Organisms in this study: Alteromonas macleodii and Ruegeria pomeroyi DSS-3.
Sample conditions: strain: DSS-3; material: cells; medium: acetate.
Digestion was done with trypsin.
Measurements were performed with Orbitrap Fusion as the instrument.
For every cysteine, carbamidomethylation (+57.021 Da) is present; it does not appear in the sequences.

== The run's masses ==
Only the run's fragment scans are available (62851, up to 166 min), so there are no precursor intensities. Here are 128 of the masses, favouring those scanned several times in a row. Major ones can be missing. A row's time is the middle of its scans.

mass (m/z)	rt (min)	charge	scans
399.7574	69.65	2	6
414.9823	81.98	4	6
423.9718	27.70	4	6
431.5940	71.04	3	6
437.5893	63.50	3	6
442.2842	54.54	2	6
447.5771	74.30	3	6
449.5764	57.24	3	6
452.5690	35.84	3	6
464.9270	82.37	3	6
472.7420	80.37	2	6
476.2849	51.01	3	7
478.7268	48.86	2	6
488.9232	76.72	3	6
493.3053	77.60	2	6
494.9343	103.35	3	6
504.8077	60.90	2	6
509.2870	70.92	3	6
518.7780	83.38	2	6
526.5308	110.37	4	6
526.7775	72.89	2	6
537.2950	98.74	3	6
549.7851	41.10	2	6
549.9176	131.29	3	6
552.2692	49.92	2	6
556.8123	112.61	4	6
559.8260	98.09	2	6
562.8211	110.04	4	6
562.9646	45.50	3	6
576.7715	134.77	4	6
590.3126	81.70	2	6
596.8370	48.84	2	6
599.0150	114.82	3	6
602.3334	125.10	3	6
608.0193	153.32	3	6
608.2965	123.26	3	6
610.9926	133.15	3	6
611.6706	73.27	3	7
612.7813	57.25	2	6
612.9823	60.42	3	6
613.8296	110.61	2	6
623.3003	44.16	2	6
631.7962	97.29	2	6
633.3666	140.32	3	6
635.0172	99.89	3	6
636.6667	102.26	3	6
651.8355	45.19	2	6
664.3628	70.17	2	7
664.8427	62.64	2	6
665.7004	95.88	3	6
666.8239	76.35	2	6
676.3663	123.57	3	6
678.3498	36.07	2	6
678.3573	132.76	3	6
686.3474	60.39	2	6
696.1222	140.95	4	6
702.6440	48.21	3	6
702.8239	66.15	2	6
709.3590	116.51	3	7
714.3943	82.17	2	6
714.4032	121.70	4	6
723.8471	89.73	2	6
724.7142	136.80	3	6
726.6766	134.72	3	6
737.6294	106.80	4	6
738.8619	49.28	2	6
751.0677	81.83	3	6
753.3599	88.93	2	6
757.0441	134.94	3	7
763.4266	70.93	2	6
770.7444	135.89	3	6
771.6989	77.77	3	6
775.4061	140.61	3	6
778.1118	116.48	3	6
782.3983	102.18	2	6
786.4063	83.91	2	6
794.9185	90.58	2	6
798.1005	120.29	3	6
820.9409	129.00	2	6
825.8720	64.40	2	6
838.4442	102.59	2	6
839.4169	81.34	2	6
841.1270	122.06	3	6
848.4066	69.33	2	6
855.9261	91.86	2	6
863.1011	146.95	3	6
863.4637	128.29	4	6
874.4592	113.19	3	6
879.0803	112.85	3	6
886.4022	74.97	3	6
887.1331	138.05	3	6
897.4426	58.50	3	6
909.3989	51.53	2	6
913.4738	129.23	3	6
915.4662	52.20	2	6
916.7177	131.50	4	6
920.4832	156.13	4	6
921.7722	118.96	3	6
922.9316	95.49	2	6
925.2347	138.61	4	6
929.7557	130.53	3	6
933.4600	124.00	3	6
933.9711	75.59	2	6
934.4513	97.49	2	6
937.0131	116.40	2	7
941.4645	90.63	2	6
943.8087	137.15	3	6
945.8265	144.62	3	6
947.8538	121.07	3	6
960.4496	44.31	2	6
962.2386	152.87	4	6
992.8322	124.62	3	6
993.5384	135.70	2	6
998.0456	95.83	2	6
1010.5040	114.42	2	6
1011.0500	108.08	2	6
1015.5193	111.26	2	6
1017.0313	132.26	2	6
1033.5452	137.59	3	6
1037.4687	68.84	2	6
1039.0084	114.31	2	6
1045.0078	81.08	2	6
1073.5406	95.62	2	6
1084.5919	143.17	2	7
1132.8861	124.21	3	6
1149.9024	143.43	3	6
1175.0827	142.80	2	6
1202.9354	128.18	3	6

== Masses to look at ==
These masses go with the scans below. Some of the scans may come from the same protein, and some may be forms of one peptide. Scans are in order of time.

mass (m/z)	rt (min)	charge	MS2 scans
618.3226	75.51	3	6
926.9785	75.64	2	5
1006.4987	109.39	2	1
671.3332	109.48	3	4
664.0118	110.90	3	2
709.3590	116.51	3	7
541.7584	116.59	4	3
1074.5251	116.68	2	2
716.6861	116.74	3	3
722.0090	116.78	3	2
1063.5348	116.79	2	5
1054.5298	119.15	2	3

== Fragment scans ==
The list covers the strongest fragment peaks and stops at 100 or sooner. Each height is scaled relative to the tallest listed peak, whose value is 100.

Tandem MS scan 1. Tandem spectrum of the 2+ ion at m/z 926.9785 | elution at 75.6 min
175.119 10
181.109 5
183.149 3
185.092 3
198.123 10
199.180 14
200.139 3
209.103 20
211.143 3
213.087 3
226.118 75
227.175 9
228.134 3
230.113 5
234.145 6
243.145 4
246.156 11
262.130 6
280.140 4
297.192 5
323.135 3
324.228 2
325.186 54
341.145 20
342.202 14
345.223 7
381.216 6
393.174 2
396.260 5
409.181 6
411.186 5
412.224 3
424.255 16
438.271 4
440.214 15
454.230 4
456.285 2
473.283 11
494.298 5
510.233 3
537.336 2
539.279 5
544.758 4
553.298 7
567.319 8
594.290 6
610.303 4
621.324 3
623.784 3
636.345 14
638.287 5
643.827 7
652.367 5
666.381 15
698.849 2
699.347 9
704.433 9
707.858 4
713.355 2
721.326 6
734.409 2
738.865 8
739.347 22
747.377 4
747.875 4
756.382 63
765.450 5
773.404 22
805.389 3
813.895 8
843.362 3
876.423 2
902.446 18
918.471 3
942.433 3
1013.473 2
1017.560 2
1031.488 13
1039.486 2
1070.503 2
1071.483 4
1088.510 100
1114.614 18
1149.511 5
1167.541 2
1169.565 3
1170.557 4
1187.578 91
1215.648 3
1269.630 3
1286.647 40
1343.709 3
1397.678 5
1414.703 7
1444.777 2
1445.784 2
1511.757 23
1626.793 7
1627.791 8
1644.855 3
Ranked matches:
- ILDPQVVGEEHYQVAR	0.99
Identified fragments: 175.119 y1, 185.092 int DP-CO, 198.123 int PQ-CO, 199.180 a2, 200.139 int QV-CO, 213.087 int DP, 226.118 int PQ, 227.175 b2, 228.134 int QV, 246.156 y2, 325.186 int PQV, 341.145 int DPQ, 342.202 b3, 345.223 y3, 424.255 int PQVV, 440.214 int DPQV, 454.230 int LDPQ, 473.283 y4, 544.758 y9++, 594.290 y10++, 636.345 y5, 643.827 y11++, 666.381 b6, 698.849 y12-H2O++, 699.347 y12-NH3++, 707.858 y12++, 747.377 y13-H2O++, 747.875 y13-NH3++, 756.382 y13++, 765.450 b7, 773.404 y6, 805.389 y14-NH3++, 813.895 y14++, 902.446 y7, 918.471 prec-NH3++, 1013.473 y8-H2O, 1031.488 y8, 1070.503 y9-H2O, 1071.483 y9-NH3, 1088.510 y9, 1169.565 y10-H2O, 1170.557 y10-NH3, 1187.578 y10, 1269.630 y11-NH3, 1286.647 y11, 1397.678 y12-NH3, 1414.703 y12, 1511.757 y13, 1626.793 y14, 1627.791 y14 M+1
Looks chimeric with: HAAETGATPPSEPILFSK, 2+, precursor 926.98. Ions: 209.103 b2, 234.145 y2, 280.140 b3, 409.181 b4, 494.298 y4, 510.233 b5, 638.287 b7, 704.433 y6, 1017.560 y9, 1114.614 y10, 1149.511 b12, 1343.709 y13, 1644.855 y16

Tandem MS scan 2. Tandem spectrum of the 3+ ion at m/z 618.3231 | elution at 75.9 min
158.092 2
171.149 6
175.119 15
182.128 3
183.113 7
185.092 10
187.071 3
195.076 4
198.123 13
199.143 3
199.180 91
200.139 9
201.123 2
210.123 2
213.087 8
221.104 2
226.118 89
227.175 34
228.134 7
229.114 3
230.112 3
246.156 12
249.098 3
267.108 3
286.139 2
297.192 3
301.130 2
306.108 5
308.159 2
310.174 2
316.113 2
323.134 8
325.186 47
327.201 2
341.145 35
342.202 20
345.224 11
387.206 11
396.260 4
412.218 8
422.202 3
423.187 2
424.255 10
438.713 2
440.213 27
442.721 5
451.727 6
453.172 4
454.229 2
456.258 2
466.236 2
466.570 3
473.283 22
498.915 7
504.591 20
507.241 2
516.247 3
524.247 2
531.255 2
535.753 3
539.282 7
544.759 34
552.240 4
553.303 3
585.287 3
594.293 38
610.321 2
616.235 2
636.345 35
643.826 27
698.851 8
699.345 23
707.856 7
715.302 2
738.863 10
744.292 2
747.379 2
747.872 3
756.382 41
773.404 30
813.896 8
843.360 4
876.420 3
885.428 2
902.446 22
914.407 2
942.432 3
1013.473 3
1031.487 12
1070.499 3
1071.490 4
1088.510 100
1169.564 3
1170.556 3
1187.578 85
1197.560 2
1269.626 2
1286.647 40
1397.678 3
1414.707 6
The same neutral mass as scan 1, at another charge and at about the same time. Shared peaks include that scan's y10, y10++, y11, y11++, y12, y12++, y13++ and y14++.
Ranked matches:
- ILDPQVVGEEHYQVAR	0.99
Identified fragments: 158.092 y1-NH3, 171.149 int VV-CO, 175.119 y1, 185.092 int DP-CO, 187.071 int GE, 198.123 int PQ-CO, 199.143 int VV, 199.180 a2, 200.139 int QV-CO, 213.087 int DP, 226.118 int PQ, 227.175 b2, 228.134 int QV, 246.156 y2, 249.098 int EH-H2O, 267.108 int EH, 286.139 int VGE, 301.130 int HY, 316.113 int GEE, 325.186 int PQV, 327.201 int QVV, 341.145 int DPQ, 342.202 b3, 345.224 y3, 387.206 y6++, 424.255 int PQVV, 440.213 int DPQV, 442.721 y7-H2O++, 451.727 y7++, 453.172 int GEEH, 454.229 int LDPQ, 456.258 y4-NH3, 473.283 y4, 504.591 y13+++, 507.241 y8-H2O++, 516.247 y8++, 535.753 y9-H2O++, 544.759 y9++, 585.287 y10-H2O++, 594.293 y10++, 610.321 int PQVVGE, 636.345 y5, 643.826 y11++, 698.851 y12-H2O++, 699.345 y12-NH3++, 707.856 y12++, 747.379 y13-H2O++, 747.872 y13-NH3++, 756.382 y13++, 773.404 y6, 813.896 y14++, 885.428 y7-NH3, 902.446 y7, 1013.473 y8-H2O, 1031.487 y8, 1070.499 y9-H2O, 1071.490 y9-NH3, 1088.510 y9, 1169.564 y10-H2O, 1170.556 y10-NH3, 1187.578 y10, 1269.626 y11-NH3, 1286.647 y11, 1397.678 y12-NH3, 1414.707 y12

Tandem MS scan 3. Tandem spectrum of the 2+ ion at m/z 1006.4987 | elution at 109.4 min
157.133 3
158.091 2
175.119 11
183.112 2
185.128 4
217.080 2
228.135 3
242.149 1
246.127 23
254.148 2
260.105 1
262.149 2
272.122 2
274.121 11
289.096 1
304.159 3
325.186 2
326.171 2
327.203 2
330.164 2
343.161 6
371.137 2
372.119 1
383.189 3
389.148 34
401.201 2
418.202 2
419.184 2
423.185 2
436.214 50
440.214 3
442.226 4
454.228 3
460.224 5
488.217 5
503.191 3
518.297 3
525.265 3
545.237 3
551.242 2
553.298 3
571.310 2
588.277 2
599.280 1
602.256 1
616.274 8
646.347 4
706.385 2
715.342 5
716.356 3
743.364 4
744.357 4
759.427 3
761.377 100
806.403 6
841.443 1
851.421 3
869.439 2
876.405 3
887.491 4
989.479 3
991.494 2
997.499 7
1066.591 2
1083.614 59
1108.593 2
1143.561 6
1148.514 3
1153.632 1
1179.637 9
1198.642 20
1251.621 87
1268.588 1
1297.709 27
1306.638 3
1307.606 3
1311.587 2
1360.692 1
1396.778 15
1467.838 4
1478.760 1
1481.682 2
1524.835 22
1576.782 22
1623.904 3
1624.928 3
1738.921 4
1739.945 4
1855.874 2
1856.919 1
Ranked matches: none found

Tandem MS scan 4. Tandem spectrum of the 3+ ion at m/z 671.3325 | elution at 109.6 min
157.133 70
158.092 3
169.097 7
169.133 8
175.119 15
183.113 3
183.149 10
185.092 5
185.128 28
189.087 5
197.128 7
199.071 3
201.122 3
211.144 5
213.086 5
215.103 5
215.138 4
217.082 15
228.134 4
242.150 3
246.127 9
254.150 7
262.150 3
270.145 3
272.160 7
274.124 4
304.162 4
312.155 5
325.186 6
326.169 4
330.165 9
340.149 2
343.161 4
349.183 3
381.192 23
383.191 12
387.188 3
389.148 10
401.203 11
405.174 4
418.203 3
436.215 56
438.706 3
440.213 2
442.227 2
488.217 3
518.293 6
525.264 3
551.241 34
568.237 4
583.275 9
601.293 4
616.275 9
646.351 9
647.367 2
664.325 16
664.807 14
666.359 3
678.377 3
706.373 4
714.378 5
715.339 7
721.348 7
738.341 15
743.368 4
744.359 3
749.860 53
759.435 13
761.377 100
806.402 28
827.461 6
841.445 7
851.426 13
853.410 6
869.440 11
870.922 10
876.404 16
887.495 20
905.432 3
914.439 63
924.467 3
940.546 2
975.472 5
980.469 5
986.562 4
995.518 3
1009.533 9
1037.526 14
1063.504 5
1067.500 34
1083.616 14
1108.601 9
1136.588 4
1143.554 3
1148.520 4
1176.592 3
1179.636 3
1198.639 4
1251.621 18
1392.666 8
Ranked matches: unknown

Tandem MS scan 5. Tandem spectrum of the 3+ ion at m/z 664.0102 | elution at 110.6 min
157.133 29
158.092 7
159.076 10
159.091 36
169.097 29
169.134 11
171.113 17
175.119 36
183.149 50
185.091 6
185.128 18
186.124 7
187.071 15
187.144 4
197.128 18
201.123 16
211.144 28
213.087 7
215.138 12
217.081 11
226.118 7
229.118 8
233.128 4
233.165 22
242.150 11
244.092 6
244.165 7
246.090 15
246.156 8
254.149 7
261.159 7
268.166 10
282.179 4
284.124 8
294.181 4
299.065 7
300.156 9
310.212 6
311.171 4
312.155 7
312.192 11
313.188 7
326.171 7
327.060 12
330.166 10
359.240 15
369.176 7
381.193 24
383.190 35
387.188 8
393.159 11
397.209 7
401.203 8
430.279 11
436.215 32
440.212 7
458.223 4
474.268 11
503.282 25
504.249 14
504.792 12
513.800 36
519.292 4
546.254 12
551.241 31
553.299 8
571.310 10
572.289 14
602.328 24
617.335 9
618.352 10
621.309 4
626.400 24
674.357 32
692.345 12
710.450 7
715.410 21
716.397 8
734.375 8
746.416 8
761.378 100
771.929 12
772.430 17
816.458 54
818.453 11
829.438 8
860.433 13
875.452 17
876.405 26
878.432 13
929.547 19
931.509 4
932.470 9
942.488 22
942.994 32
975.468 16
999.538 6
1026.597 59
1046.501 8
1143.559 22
Ranked matches:
- AISELGIYPAVDPLDSSSR	0.98
Identified fragments: 157.133 a2, 158.092 y1-NH3, 175.119 y1, 185.128 b2, 244.165 a3, 254.149 b3-H2O, 268.166 int PAV, 300.156 int ELG, 312.155 int VDP, 326.171 int DPL, 330.166 int ISE, 381.193 y7++, 383.190 b4-H2O, 387.188 int SELG, 401.203 b4, 436.215 y4, 551.241 y5, 553.299 b6-H2O, 571.310 b6, 572.289 y11++, 761.378 y7, 829.438 b8-H2O, 876.405 y8, 975.468 y9, 1046.501 y10, 1143.559 y11

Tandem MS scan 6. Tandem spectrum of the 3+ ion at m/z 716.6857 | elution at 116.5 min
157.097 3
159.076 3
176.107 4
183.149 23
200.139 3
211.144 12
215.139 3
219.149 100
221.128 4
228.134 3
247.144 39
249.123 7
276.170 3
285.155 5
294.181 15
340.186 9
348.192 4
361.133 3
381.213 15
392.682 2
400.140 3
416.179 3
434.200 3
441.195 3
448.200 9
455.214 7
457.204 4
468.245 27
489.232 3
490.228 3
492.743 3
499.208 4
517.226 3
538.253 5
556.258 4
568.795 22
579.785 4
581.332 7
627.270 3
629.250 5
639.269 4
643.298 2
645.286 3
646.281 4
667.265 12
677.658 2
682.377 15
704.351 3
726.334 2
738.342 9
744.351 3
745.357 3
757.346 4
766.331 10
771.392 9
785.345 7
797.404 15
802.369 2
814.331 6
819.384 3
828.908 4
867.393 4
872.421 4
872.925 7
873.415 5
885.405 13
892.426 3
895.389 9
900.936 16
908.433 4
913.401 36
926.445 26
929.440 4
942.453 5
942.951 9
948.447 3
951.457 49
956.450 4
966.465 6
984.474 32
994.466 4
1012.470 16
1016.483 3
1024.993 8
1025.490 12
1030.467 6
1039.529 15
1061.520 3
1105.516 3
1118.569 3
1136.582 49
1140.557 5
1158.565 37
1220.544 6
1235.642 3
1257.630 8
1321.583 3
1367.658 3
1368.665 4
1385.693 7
Ranked matches:
- VFTGSDGVQVPLEDTISSFK with a sodium ion in place of a proton (+21.982 Da) (unlocalised)	0.90
Identified fragments: 157.097 int GV, 159.076 int TG, 183.149 int PL-CO, 200.139 int VQ-CO, 211.144 int PL, 215.139 int TI, 219.149 a2, 221.128 int FT-CO, 228.134 int VQ, 247.144 b2, 249.123 int FT, 276.170 y2-H2O, 285.155 int GVQ, 294.181 y2, 340.186 int PLE, 348.192 b3, 381.213 y3, 455.214 y8-NH3++, 468.245 y4, 556.258 int PLEDT, 568.795 y10++, 581.332 y5, 629.250 b6, 682.377 y6, 757.346 a8, 785.345 b8, 797.404 y7, 828.908 y15++, 872.421 y16++, 872.925 y16++ M+1, 885.405 a9, 892.426 y17-NH3++, 895.389 b9-H2O, 900.936 y17++, 908.433 y8-H2O, 913.401 b9, 926.445 y8, 942.453 y18-H2O++, 942.951 y18-NH3++, 951.457 y18++, 984.474 a10, 994.466 b10-H2O, 1012.470 b10, 1016.483 y19-NH3++, 1024.993 y19++, 1025.490 y19++ M+1, 1039.529 y9, 1118.569 y10-H2O, 1136.582 y10, 1235.642 y11

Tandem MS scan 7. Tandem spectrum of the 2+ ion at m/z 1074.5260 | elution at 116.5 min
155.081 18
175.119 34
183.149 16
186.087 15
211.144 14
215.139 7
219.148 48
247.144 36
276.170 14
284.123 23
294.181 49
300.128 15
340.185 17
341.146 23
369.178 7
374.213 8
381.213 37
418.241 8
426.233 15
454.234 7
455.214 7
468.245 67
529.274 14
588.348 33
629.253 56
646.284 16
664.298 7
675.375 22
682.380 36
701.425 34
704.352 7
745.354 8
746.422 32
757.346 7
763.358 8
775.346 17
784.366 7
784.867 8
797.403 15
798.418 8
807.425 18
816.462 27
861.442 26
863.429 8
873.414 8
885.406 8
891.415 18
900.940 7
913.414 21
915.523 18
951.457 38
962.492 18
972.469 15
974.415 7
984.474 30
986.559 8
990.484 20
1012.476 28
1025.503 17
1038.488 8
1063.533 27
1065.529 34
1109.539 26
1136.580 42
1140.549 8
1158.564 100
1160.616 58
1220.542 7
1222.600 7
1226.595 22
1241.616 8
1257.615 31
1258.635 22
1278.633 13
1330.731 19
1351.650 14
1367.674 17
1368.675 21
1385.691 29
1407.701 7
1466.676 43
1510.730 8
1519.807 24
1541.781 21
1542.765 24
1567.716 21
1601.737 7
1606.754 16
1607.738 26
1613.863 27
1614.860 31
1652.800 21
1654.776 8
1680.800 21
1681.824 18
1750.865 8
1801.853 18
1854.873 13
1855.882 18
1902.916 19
Ranked matches: none found

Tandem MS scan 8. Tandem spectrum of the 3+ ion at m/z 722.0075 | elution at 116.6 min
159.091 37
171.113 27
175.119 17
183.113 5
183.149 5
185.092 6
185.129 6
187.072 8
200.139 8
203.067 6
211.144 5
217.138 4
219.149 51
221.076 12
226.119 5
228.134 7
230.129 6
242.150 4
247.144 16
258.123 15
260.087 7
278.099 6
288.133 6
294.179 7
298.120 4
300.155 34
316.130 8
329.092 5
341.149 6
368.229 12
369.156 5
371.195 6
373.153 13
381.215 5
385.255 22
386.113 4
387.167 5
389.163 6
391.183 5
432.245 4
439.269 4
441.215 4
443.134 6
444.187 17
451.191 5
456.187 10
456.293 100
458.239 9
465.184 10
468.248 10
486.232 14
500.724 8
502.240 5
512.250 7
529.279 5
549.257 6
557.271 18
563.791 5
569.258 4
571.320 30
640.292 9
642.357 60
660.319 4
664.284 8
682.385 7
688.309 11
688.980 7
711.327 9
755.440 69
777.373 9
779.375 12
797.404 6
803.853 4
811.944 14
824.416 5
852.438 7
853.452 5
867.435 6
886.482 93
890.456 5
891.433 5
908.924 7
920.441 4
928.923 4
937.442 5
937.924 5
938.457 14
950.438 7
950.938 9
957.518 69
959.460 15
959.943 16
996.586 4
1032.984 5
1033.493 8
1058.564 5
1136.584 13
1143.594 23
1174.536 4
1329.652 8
Ranked matches:
- VFTGSDGVQVPLEDTISSFK and a calcium ion in place of two protons (+37.947 Da), position not fixed by the fragments	0.40
Identified fragments: 219.149 a2, 247.144 b2, 294.179 y2, 381.215 y3, 468.248 y4, 664.284 b7, 682.385 y6, 779.375 y14++, 797.404 y7, 891.433 b9, 908.924 y17++, 950.438 y18-H2O++, 950.938 y18-NH3++, 959.460 y18++, 1032.984 y19++, 1033.493 y19++ M+1, 1174.536 y10

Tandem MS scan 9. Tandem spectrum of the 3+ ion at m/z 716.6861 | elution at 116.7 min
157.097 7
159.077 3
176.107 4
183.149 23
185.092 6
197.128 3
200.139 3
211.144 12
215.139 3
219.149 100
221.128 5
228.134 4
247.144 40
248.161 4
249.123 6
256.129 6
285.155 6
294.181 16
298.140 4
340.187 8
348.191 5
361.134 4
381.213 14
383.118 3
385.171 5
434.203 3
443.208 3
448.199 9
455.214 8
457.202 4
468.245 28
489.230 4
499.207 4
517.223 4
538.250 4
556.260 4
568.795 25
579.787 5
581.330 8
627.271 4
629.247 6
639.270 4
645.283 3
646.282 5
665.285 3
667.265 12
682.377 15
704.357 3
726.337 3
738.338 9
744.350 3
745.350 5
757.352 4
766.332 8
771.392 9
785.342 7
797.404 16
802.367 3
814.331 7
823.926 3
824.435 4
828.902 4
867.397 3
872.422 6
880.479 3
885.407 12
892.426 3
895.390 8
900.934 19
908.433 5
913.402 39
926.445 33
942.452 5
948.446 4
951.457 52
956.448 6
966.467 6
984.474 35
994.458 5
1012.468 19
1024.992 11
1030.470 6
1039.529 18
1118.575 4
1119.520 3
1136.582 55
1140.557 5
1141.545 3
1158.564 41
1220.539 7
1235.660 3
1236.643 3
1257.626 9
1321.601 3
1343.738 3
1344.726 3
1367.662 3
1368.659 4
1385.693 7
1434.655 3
Ranked matches: no reliable match

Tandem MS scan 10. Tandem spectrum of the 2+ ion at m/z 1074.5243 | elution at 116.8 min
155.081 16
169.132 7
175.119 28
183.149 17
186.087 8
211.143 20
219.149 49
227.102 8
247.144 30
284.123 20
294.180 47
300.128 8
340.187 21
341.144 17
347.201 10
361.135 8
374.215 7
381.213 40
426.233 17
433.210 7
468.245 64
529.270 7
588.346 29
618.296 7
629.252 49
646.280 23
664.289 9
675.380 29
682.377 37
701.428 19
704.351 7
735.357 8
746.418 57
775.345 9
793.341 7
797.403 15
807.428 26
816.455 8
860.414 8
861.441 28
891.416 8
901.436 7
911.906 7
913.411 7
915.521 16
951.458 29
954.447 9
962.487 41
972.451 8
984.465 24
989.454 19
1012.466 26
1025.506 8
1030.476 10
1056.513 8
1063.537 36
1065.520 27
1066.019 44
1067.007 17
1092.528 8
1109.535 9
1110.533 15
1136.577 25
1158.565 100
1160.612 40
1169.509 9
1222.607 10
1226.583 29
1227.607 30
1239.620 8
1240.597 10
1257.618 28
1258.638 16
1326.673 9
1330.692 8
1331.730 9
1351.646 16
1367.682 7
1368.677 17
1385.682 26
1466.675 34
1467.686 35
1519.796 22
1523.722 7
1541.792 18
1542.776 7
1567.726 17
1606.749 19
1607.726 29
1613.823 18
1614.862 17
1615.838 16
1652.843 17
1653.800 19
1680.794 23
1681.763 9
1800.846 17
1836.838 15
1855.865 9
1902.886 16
The same neutral mass and time as scan 6, whose b10, y2, y3, y4, y6, y7, y10 and y18++ are here too. So this is probably the same peptide, though this scan can't settle it alone.
Ranked matches: no peptide assigned

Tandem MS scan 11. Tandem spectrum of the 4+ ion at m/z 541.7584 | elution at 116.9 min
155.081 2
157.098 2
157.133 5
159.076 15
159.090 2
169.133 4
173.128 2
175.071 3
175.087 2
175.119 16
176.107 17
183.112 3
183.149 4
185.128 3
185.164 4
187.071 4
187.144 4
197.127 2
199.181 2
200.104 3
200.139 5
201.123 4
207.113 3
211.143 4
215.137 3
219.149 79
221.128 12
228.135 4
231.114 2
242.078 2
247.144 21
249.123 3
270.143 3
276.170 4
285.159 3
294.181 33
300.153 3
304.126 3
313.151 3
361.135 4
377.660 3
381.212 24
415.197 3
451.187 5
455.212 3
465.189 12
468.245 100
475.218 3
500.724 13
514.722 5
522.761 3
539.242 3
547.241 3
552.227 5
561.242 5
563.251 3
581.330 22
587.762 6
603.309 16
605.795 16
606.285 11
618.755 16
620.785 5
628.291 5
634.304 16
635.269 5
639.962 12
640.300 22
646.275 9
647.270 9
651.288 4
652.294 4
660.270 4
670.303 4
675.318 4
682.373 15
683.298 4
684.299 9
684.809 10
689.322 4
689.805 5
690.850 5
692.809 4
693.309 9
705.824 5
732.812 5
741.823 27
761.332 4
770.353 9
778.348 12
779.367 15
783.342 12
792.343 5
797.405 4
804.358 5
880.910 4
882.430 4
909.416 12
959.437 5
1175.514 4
Relative to scan 6, this peptide measures about 15.97 Da heavier. The peaks in common include scan 6's b2, y2, y3, y4, y5, y6 and y7. Shifted by that mass, divided by the ion's charge: that scan's y18++ to 959.437.
Ranked matches:
- VFTGSDGVQVPLEDTISSFK + a calcium ion in place of two protons (+37.947 Da) (site open)	0.90
Identified fragments: 219.149 a2, 247.144 b2, 276.170 y2-H2O, 294.181 y2, 361.135 int TGSD, 381.212 y3, 468.245 y4, 539.242 y9++, 581.330 y5, 587.762 y10++, 628.291 y11-H2O++, 646.275 b7-H2O, 682.373 y6, 692.809 y12-NH3++, 779.367 y14++, 797.405 y7, 959.437 y18++

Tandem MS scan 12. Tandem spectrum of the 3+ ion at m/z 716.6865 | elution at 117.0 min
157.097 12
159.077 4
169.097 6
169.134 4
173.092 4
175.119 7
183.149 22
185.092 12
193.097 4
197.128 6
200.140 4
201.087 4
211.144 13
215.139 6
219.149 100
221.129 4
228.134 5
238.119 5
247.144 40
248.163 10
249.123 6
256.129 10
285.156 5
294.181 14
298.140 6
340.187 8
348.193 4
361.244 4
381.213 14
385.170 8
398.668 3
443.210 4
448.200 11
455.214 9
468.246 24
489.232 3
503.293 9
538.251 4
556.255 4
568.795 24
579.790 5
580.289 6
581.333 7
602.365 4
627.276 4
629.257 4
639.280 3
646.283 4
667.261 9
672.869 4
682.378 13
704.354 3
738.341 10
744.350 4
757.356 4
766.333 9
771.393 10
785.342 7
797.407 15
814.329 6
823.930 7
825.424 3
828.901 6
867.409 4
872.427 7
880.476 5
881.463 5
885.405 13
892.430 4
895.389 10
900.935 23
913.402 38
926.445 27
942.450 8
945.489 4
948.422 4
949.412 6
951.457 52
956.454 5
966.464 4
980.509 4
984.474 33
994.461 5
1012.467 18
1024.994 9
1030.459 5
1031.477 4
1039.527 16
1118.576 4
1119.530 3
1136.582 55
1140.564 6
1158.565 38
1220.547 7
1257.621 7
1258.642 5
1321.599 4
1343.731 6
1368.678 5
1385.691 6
Same precursor as scan 6. The peaks in common include that scan's y9, y10, y10++, y15++, y16++, y17++, y18++ and y19++.
Ranked matches:
- VFTGSDGVQVPLEDTISSFK, carrying a sodium ion in place of a proton (+21.982 Da) at an undetermined site	0.90
Identified fragments: 157.097 int GV, 159.077 int TG, 169.134 int VP-CO, 183.149 int PL-CO, 197.128 int VP, 200.140 int VQ-CO, 211.144 int PL, 215.139 int TI, 219.149 a2, 221.129 int FT-CO, 228.134 int VQ, 247.144 b2, 249.123 int FT, 285.156 int GVQ, 294.181 y2, 340.187 int PLE, 348.193 b3, 381.213 y3, 455.214 y8-NH3++, 468.246 y4, 568.795 y10++, 581.333 y5, 629.257 b6, 682.378 y6, 785.342 b8, 797.407 y7, 828.901 y15++, 872.427 y16++, 885.405 a9, 892.430 y17-NH3++, 895.389 b9-H2O, 900.935 y17++, 913.402 b9, 926.445 y8, 942.450 y18-H2O++, 951.457 y18++, 984.474 a10, 994.461 b10-H2O, 1012.467 b10, 1024.994 y19++, 1039.527 y9, 1118.576 y10-H2O, 1136.582 y10

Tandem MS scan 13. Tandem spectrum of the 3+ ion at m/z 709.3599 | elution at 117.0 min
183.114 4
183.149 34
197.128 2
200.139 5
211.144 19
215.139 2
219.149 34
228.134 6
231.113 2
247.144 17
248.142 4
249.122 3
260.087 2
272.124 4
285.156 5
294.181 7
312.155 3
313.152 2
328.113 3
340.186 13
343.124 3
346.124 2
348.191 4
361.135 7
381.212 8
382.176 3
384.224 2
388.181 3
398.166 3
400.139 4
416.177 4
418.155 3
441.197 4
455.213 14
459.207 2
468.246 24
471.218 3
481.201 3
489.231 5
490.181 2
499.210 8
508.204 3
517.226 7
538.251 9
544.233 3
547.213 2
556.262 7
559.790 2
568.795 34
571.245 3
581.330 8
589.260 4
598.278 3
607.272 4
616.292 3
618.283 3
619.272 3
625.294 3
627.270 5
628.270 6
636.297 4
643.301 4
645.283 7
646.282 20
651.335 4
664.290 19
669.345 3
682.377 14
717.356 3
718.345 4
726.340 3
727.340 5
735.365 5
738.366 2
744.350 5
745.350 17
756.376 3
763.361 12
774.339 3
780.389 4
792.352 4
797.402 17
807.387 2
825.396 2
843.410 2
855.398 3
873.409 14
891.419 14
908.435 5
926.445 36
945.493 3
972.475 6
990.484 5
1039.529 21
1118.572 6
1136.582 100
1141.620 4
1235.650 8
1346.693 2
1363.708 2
Against scan 6, this peptide measures about 21.98 Da lighter. Recurring here: that scan's y5, y6, y7, y8, y9, y10, y10++ and y11. Moved by the same mass: scan 6's b6 to 607.272, b8 to 763.361, b9 to 891.419, b10 to 990.484.
Ranked matches:
- VFTGSDGVQVPLEDTISSFK	0.99
Identified fragments: 183.149 int PL-CO, 197.128 int VP, 200.139 int VQ-CO, 211.144 int PL, 215.139 int TI, 219.149 a2, 228.134 int VQ, 231.113 int FT-H2O, 247.144 b2, 249.122 int FT, 260.087 int GSD, 272.124 int DGV, 285.156 int GVQ, 294.181 y2, 328.113 int EDT-H2O, 340.186 int PLE, 346.124 int EDT, 348.191 b3, 361.135 int TGSD, 381.212 y3, 384.224 int GVQV, 455.213 y8-NH3++, 459.207 int LEDT, 468.246 y4, 556.262 int PLEDT, 559.790 y10-H2O++, 568.795 y10++, 581.330 y5, 589.260 b6-H2O, 607.272 b6, 636.297 a7, 646.282 b7-H2O, 664.290 b7, 669.345 int PLEDTI, 682.377 y6, 735.365 a8, 745.350 b8-H2O, 763.361 b8, 797.402 y7, 873.409 b9-H2O, 891.419 b9, 908.435 y8-H2O, 926.445 y8, 972.475 b10-H2O, 990.484 b10, 1039.529 y9, 1118.572 y10-H2O, 1136.582 y10, 1235.650 y11, 1346.693 y12-NH3, 1363.708 y12

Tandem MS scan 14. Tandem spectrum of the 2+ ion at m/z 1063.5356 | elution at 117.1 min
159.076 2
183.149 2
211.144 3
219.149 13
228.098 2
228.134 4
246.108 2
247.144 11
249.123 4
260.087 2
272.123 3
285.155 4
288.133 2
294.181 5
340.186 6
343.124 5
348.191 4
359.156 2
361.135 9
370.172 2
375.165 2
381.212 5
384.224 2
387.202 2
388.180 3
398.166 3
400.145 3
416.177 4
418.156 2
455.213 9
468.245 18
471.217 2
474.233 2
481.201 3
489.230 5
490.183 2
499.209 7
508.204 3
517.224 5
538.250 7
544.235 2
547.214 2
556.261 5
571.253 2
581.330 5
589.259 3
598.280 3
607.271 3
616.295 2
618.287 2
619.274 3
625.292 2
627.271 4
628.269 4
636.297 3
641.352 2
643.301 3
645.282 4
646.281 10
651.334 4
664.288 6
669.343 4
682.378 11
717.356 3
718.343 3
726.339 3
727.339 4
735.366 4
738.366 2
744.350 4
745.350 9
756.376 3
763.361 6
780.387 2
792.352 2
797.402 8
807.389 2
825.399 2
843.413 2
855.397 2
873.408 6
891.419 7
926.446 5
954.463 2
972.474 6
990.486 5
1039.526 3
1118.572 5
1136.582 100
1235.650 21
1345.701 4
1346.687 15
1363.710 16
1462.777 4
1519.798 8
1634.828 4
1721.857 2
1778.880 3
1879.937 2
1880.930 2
The same neutral mass as scan 13, at another charge and at about the same time. The peaks in common include that scan's y5, y6, y7, y8, y9, y10, y11 and y12.
Ranked matches:
- VFTGSDGVQVPLEDTISSFK	0.99
Identified fragments: 159.076 int TG, 183.149 int PL-CO, 211.144 int PL, 219.149 a2, 228.098 int TGS-H2O, 228.134 int VQ, 246.108 int TGS, 247.144 b2, 249.123 int FT, 260.087 int GSD, 272.123 int DGV, 285.155 int GVQ, 294.181 y2, 340.186 int PLE, 348.191 b3, 359.156 int SDGV, 361.135 int TGSD, 381.212 y3, 384.224 int GVQV, 387.202 b4-H2O, 455.213 int PLED, 468.245 y4, 474.233 b5-H2O, 556.261 int PLEDT, 581.330 y5, 589.259 b6-H2O, 607.271 b6, 636.297 a7, 646.281 b7-H2O, 664.288 b7, 669.343 int PLEDTI, 682.378 y6, 735.366 a8, 745.350 b8-H2O, 763.361 b8, 797.402 y7, 873.408 b9-H2O, 891.419 b9, 926.446 y8, 972.474 b10-H2O, 990.486 b10, 1039.526 y9, 1118.572 y10-H2O, 1136.582 y10, 1235.650 y11, 1345.701 y12-H2O, 1346.687 y12-NH3, 1363.710 y12, 1462.777 y13, 1519.798 y14, 1634.828 y15, 1721.857 y16, 1778.880 y17, 1879.937 y18, 1880.930 y18 M+1

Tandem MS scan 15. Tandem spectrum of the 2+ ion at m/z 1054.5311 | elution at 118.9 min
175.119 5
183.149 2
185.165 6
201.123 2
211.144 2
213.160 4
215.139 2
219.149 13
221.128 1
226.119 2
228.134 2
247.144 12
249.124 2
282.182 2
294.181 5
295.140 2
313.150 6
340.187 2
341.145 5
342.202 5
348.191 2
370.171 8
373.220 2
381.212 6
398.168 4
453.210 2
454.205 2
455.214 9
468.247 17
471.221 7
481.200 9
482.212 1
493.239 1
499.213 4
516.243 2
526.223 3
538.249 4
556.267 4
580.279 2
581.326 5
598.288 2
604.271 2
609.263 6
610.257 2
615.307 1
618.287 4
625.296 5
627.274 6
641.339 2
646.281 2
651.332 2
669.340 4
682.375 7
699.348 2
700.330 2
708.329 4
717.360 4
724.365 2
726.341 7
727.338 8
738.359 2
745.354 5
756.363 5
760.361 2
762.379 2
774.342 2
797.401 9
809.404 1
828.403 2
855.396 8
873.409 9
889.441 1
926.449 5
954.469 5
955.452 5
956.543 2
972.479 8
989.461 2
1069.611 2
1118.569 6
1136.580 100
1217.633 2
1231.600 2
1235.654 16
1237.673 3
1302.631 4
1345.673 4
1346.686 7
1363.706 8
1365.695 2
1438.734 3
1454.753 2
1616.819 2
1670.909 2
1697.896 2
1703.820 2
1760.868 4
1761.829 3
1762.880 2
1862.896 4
Relative to scan 14, this peptide measures about 18.01 Da lighter. Shared peaks include scan 14's y4, y5, y6, y7, y8, y10, y11 and y12. Moved by the same mass: that scan's b7 to 646.281, b8 to 745.354, b9 to 873.409, b10 to 972.479, y15 to 1616.819.
Ranked matches:
- VFTGSD(-h2o)GVQVPLEDTISSFK	0.85
Identified fragments: 183.149 int PL-CO, 201.123 int IS, 211.144 int PL, 215.139 int TI, 219.149 a2, 221.128 int FT-CO, 228.134 int VQ, 247.144 b2, 249.124 int FT, 294.181 y2, 340.187 int PLE, 341.145 int SD(-h2o)GV, 348.191 b3, 381.212 y3, 455.214 int PLED, 468.247 y4, 581.326 y5, 618.287 a7, 646.281 b7, 669.340 int PLEDTI, 682.375 y6, 717.360 a8, 727.338 b8-H2O, 745.354 b8, 797.401 y7, 855.396 b9-H2O, 873.409 b9, 926.449 y8, 954.469 b10-H2O, 955.452 b10-NH3, 972.479 b10, 1118.569 y10-H2O, 1136.580 y10, 1217.633 y11-H2O, 1235.654 y11, 1346.686 y12-NH3, 1363.706 y12, 1616.819 y15, 1760.868 y17

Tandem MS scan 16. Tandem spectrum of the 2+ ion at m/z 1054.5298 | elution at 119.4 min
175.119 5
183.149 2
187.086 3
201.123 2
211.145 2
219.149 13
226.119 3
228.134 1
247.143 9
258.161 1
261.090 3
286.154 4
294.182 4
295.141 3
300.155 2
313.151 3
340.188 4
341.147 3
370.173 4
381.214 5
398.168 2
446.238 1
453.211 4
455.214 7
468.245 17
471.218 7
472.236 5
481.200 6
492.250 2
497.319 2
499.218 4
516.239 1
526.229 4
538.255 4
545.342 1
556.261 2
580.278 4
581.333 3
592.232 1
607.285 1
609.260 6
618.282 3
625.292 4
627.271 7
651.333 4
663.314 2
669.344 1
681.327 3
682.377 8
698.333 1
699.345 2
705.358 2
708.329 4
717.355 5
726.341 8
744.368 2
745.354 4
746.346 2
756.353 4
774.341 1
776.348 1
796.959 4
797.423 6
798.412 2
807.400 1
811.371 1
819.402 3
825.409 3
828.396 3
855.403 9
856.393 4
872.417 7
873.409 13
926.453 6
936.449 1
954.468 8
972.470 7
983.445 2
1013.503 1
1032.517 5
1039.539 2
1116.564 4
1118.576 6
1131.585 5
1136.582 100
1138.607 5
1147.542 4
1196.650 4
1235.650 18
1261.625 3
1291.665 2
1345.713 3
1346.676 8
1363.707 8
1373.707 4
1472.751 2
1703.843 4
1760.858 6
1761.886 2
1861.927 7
The same precursor as scan 15. The peaks in common include scan 15's y4, y5, y6, y8, y10, y11, y12 and y17.
Ranked matches:
- VFTGSD(-h2o)GVQVPLEDTISSFK	0.85
Identified fragments: 183.149 int PL-CO, 201.123 int IS, 211.145 int PL, 219.149 a2, 228.134 int VQ, 247.143 b2, 294.182 y2, 340.188 int PLE, 341.147 int SD(-h2o)GV, 381.214 y3, 455.214 int PLED, 468.245 y4, 492.250 b5, 556.261 int PLEDT, 581.333 y5, 669.344 int PLEDTI, 682.377 y6, 717.355 a8, 745.354 b8, 855.403 b9-H2O, 856.393 b9-NH3, 872.417 y17-NH3++, 873.409 b9, 926.453 y8, 954.468 b10-H2O, 972.470 b10, 1039.539 y9, 1118.576 y10-H2O, 1136.582 y10, 1235.650 y11, 1345.713 y12-H2O, 1346.676 y12-NH3, 1363.707 y12, 1703.843 y16, 1760.858 y17, 1861.927 y18

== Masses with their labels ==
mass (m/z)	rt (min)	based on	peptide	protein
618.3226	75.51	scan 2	ILDPQVVGEEHYQVAR	atpD
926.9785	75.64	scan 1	ILDPQVVGEEHYQVAR	atpD
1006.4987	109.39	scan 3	no label	-
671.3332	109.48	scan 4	no label	-
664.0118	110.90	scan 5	AISELGIYPAVDPLDSSSR	atpD
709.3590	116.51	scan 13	VFTGSDGVQVPLEDTISSFK	atpD
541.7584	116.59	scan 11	VFTGSDGVQVPLEDTISSFK + a calcium ion in place of two protons (+37.947 Da) (site open)	atpD
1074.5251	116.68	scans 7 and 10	no label	-
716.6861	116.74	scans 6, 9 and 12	VFTGSDGVQVPLEDTISSFK with a sodium ion in place of a proton (+21.982 Da); the site is not settled	atpD
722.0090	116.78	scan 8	VFTGSDGVQVPLEDTISSFK with a calcium ion in place of two protons (+37.947 Da); the site is not settled (only a guess)	atpD, if the peptide is right
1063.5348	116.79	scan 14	VFTGSDGVQVPLEDTISSFK	atpD
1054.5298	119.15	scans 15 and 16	VFTGSD(-h2o)GVQVPLEDTISSFK	atpD

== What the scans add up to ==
- Scans 1, 2, 5, 6, 11, 12, 13, 14, 15 and 16: 3 peptides of ATP synthase subunit beta (atpD, Q5LNP1). These scans cover residues 334-368 and 419-438 of its 474 residues. Scan 8 may belong here too.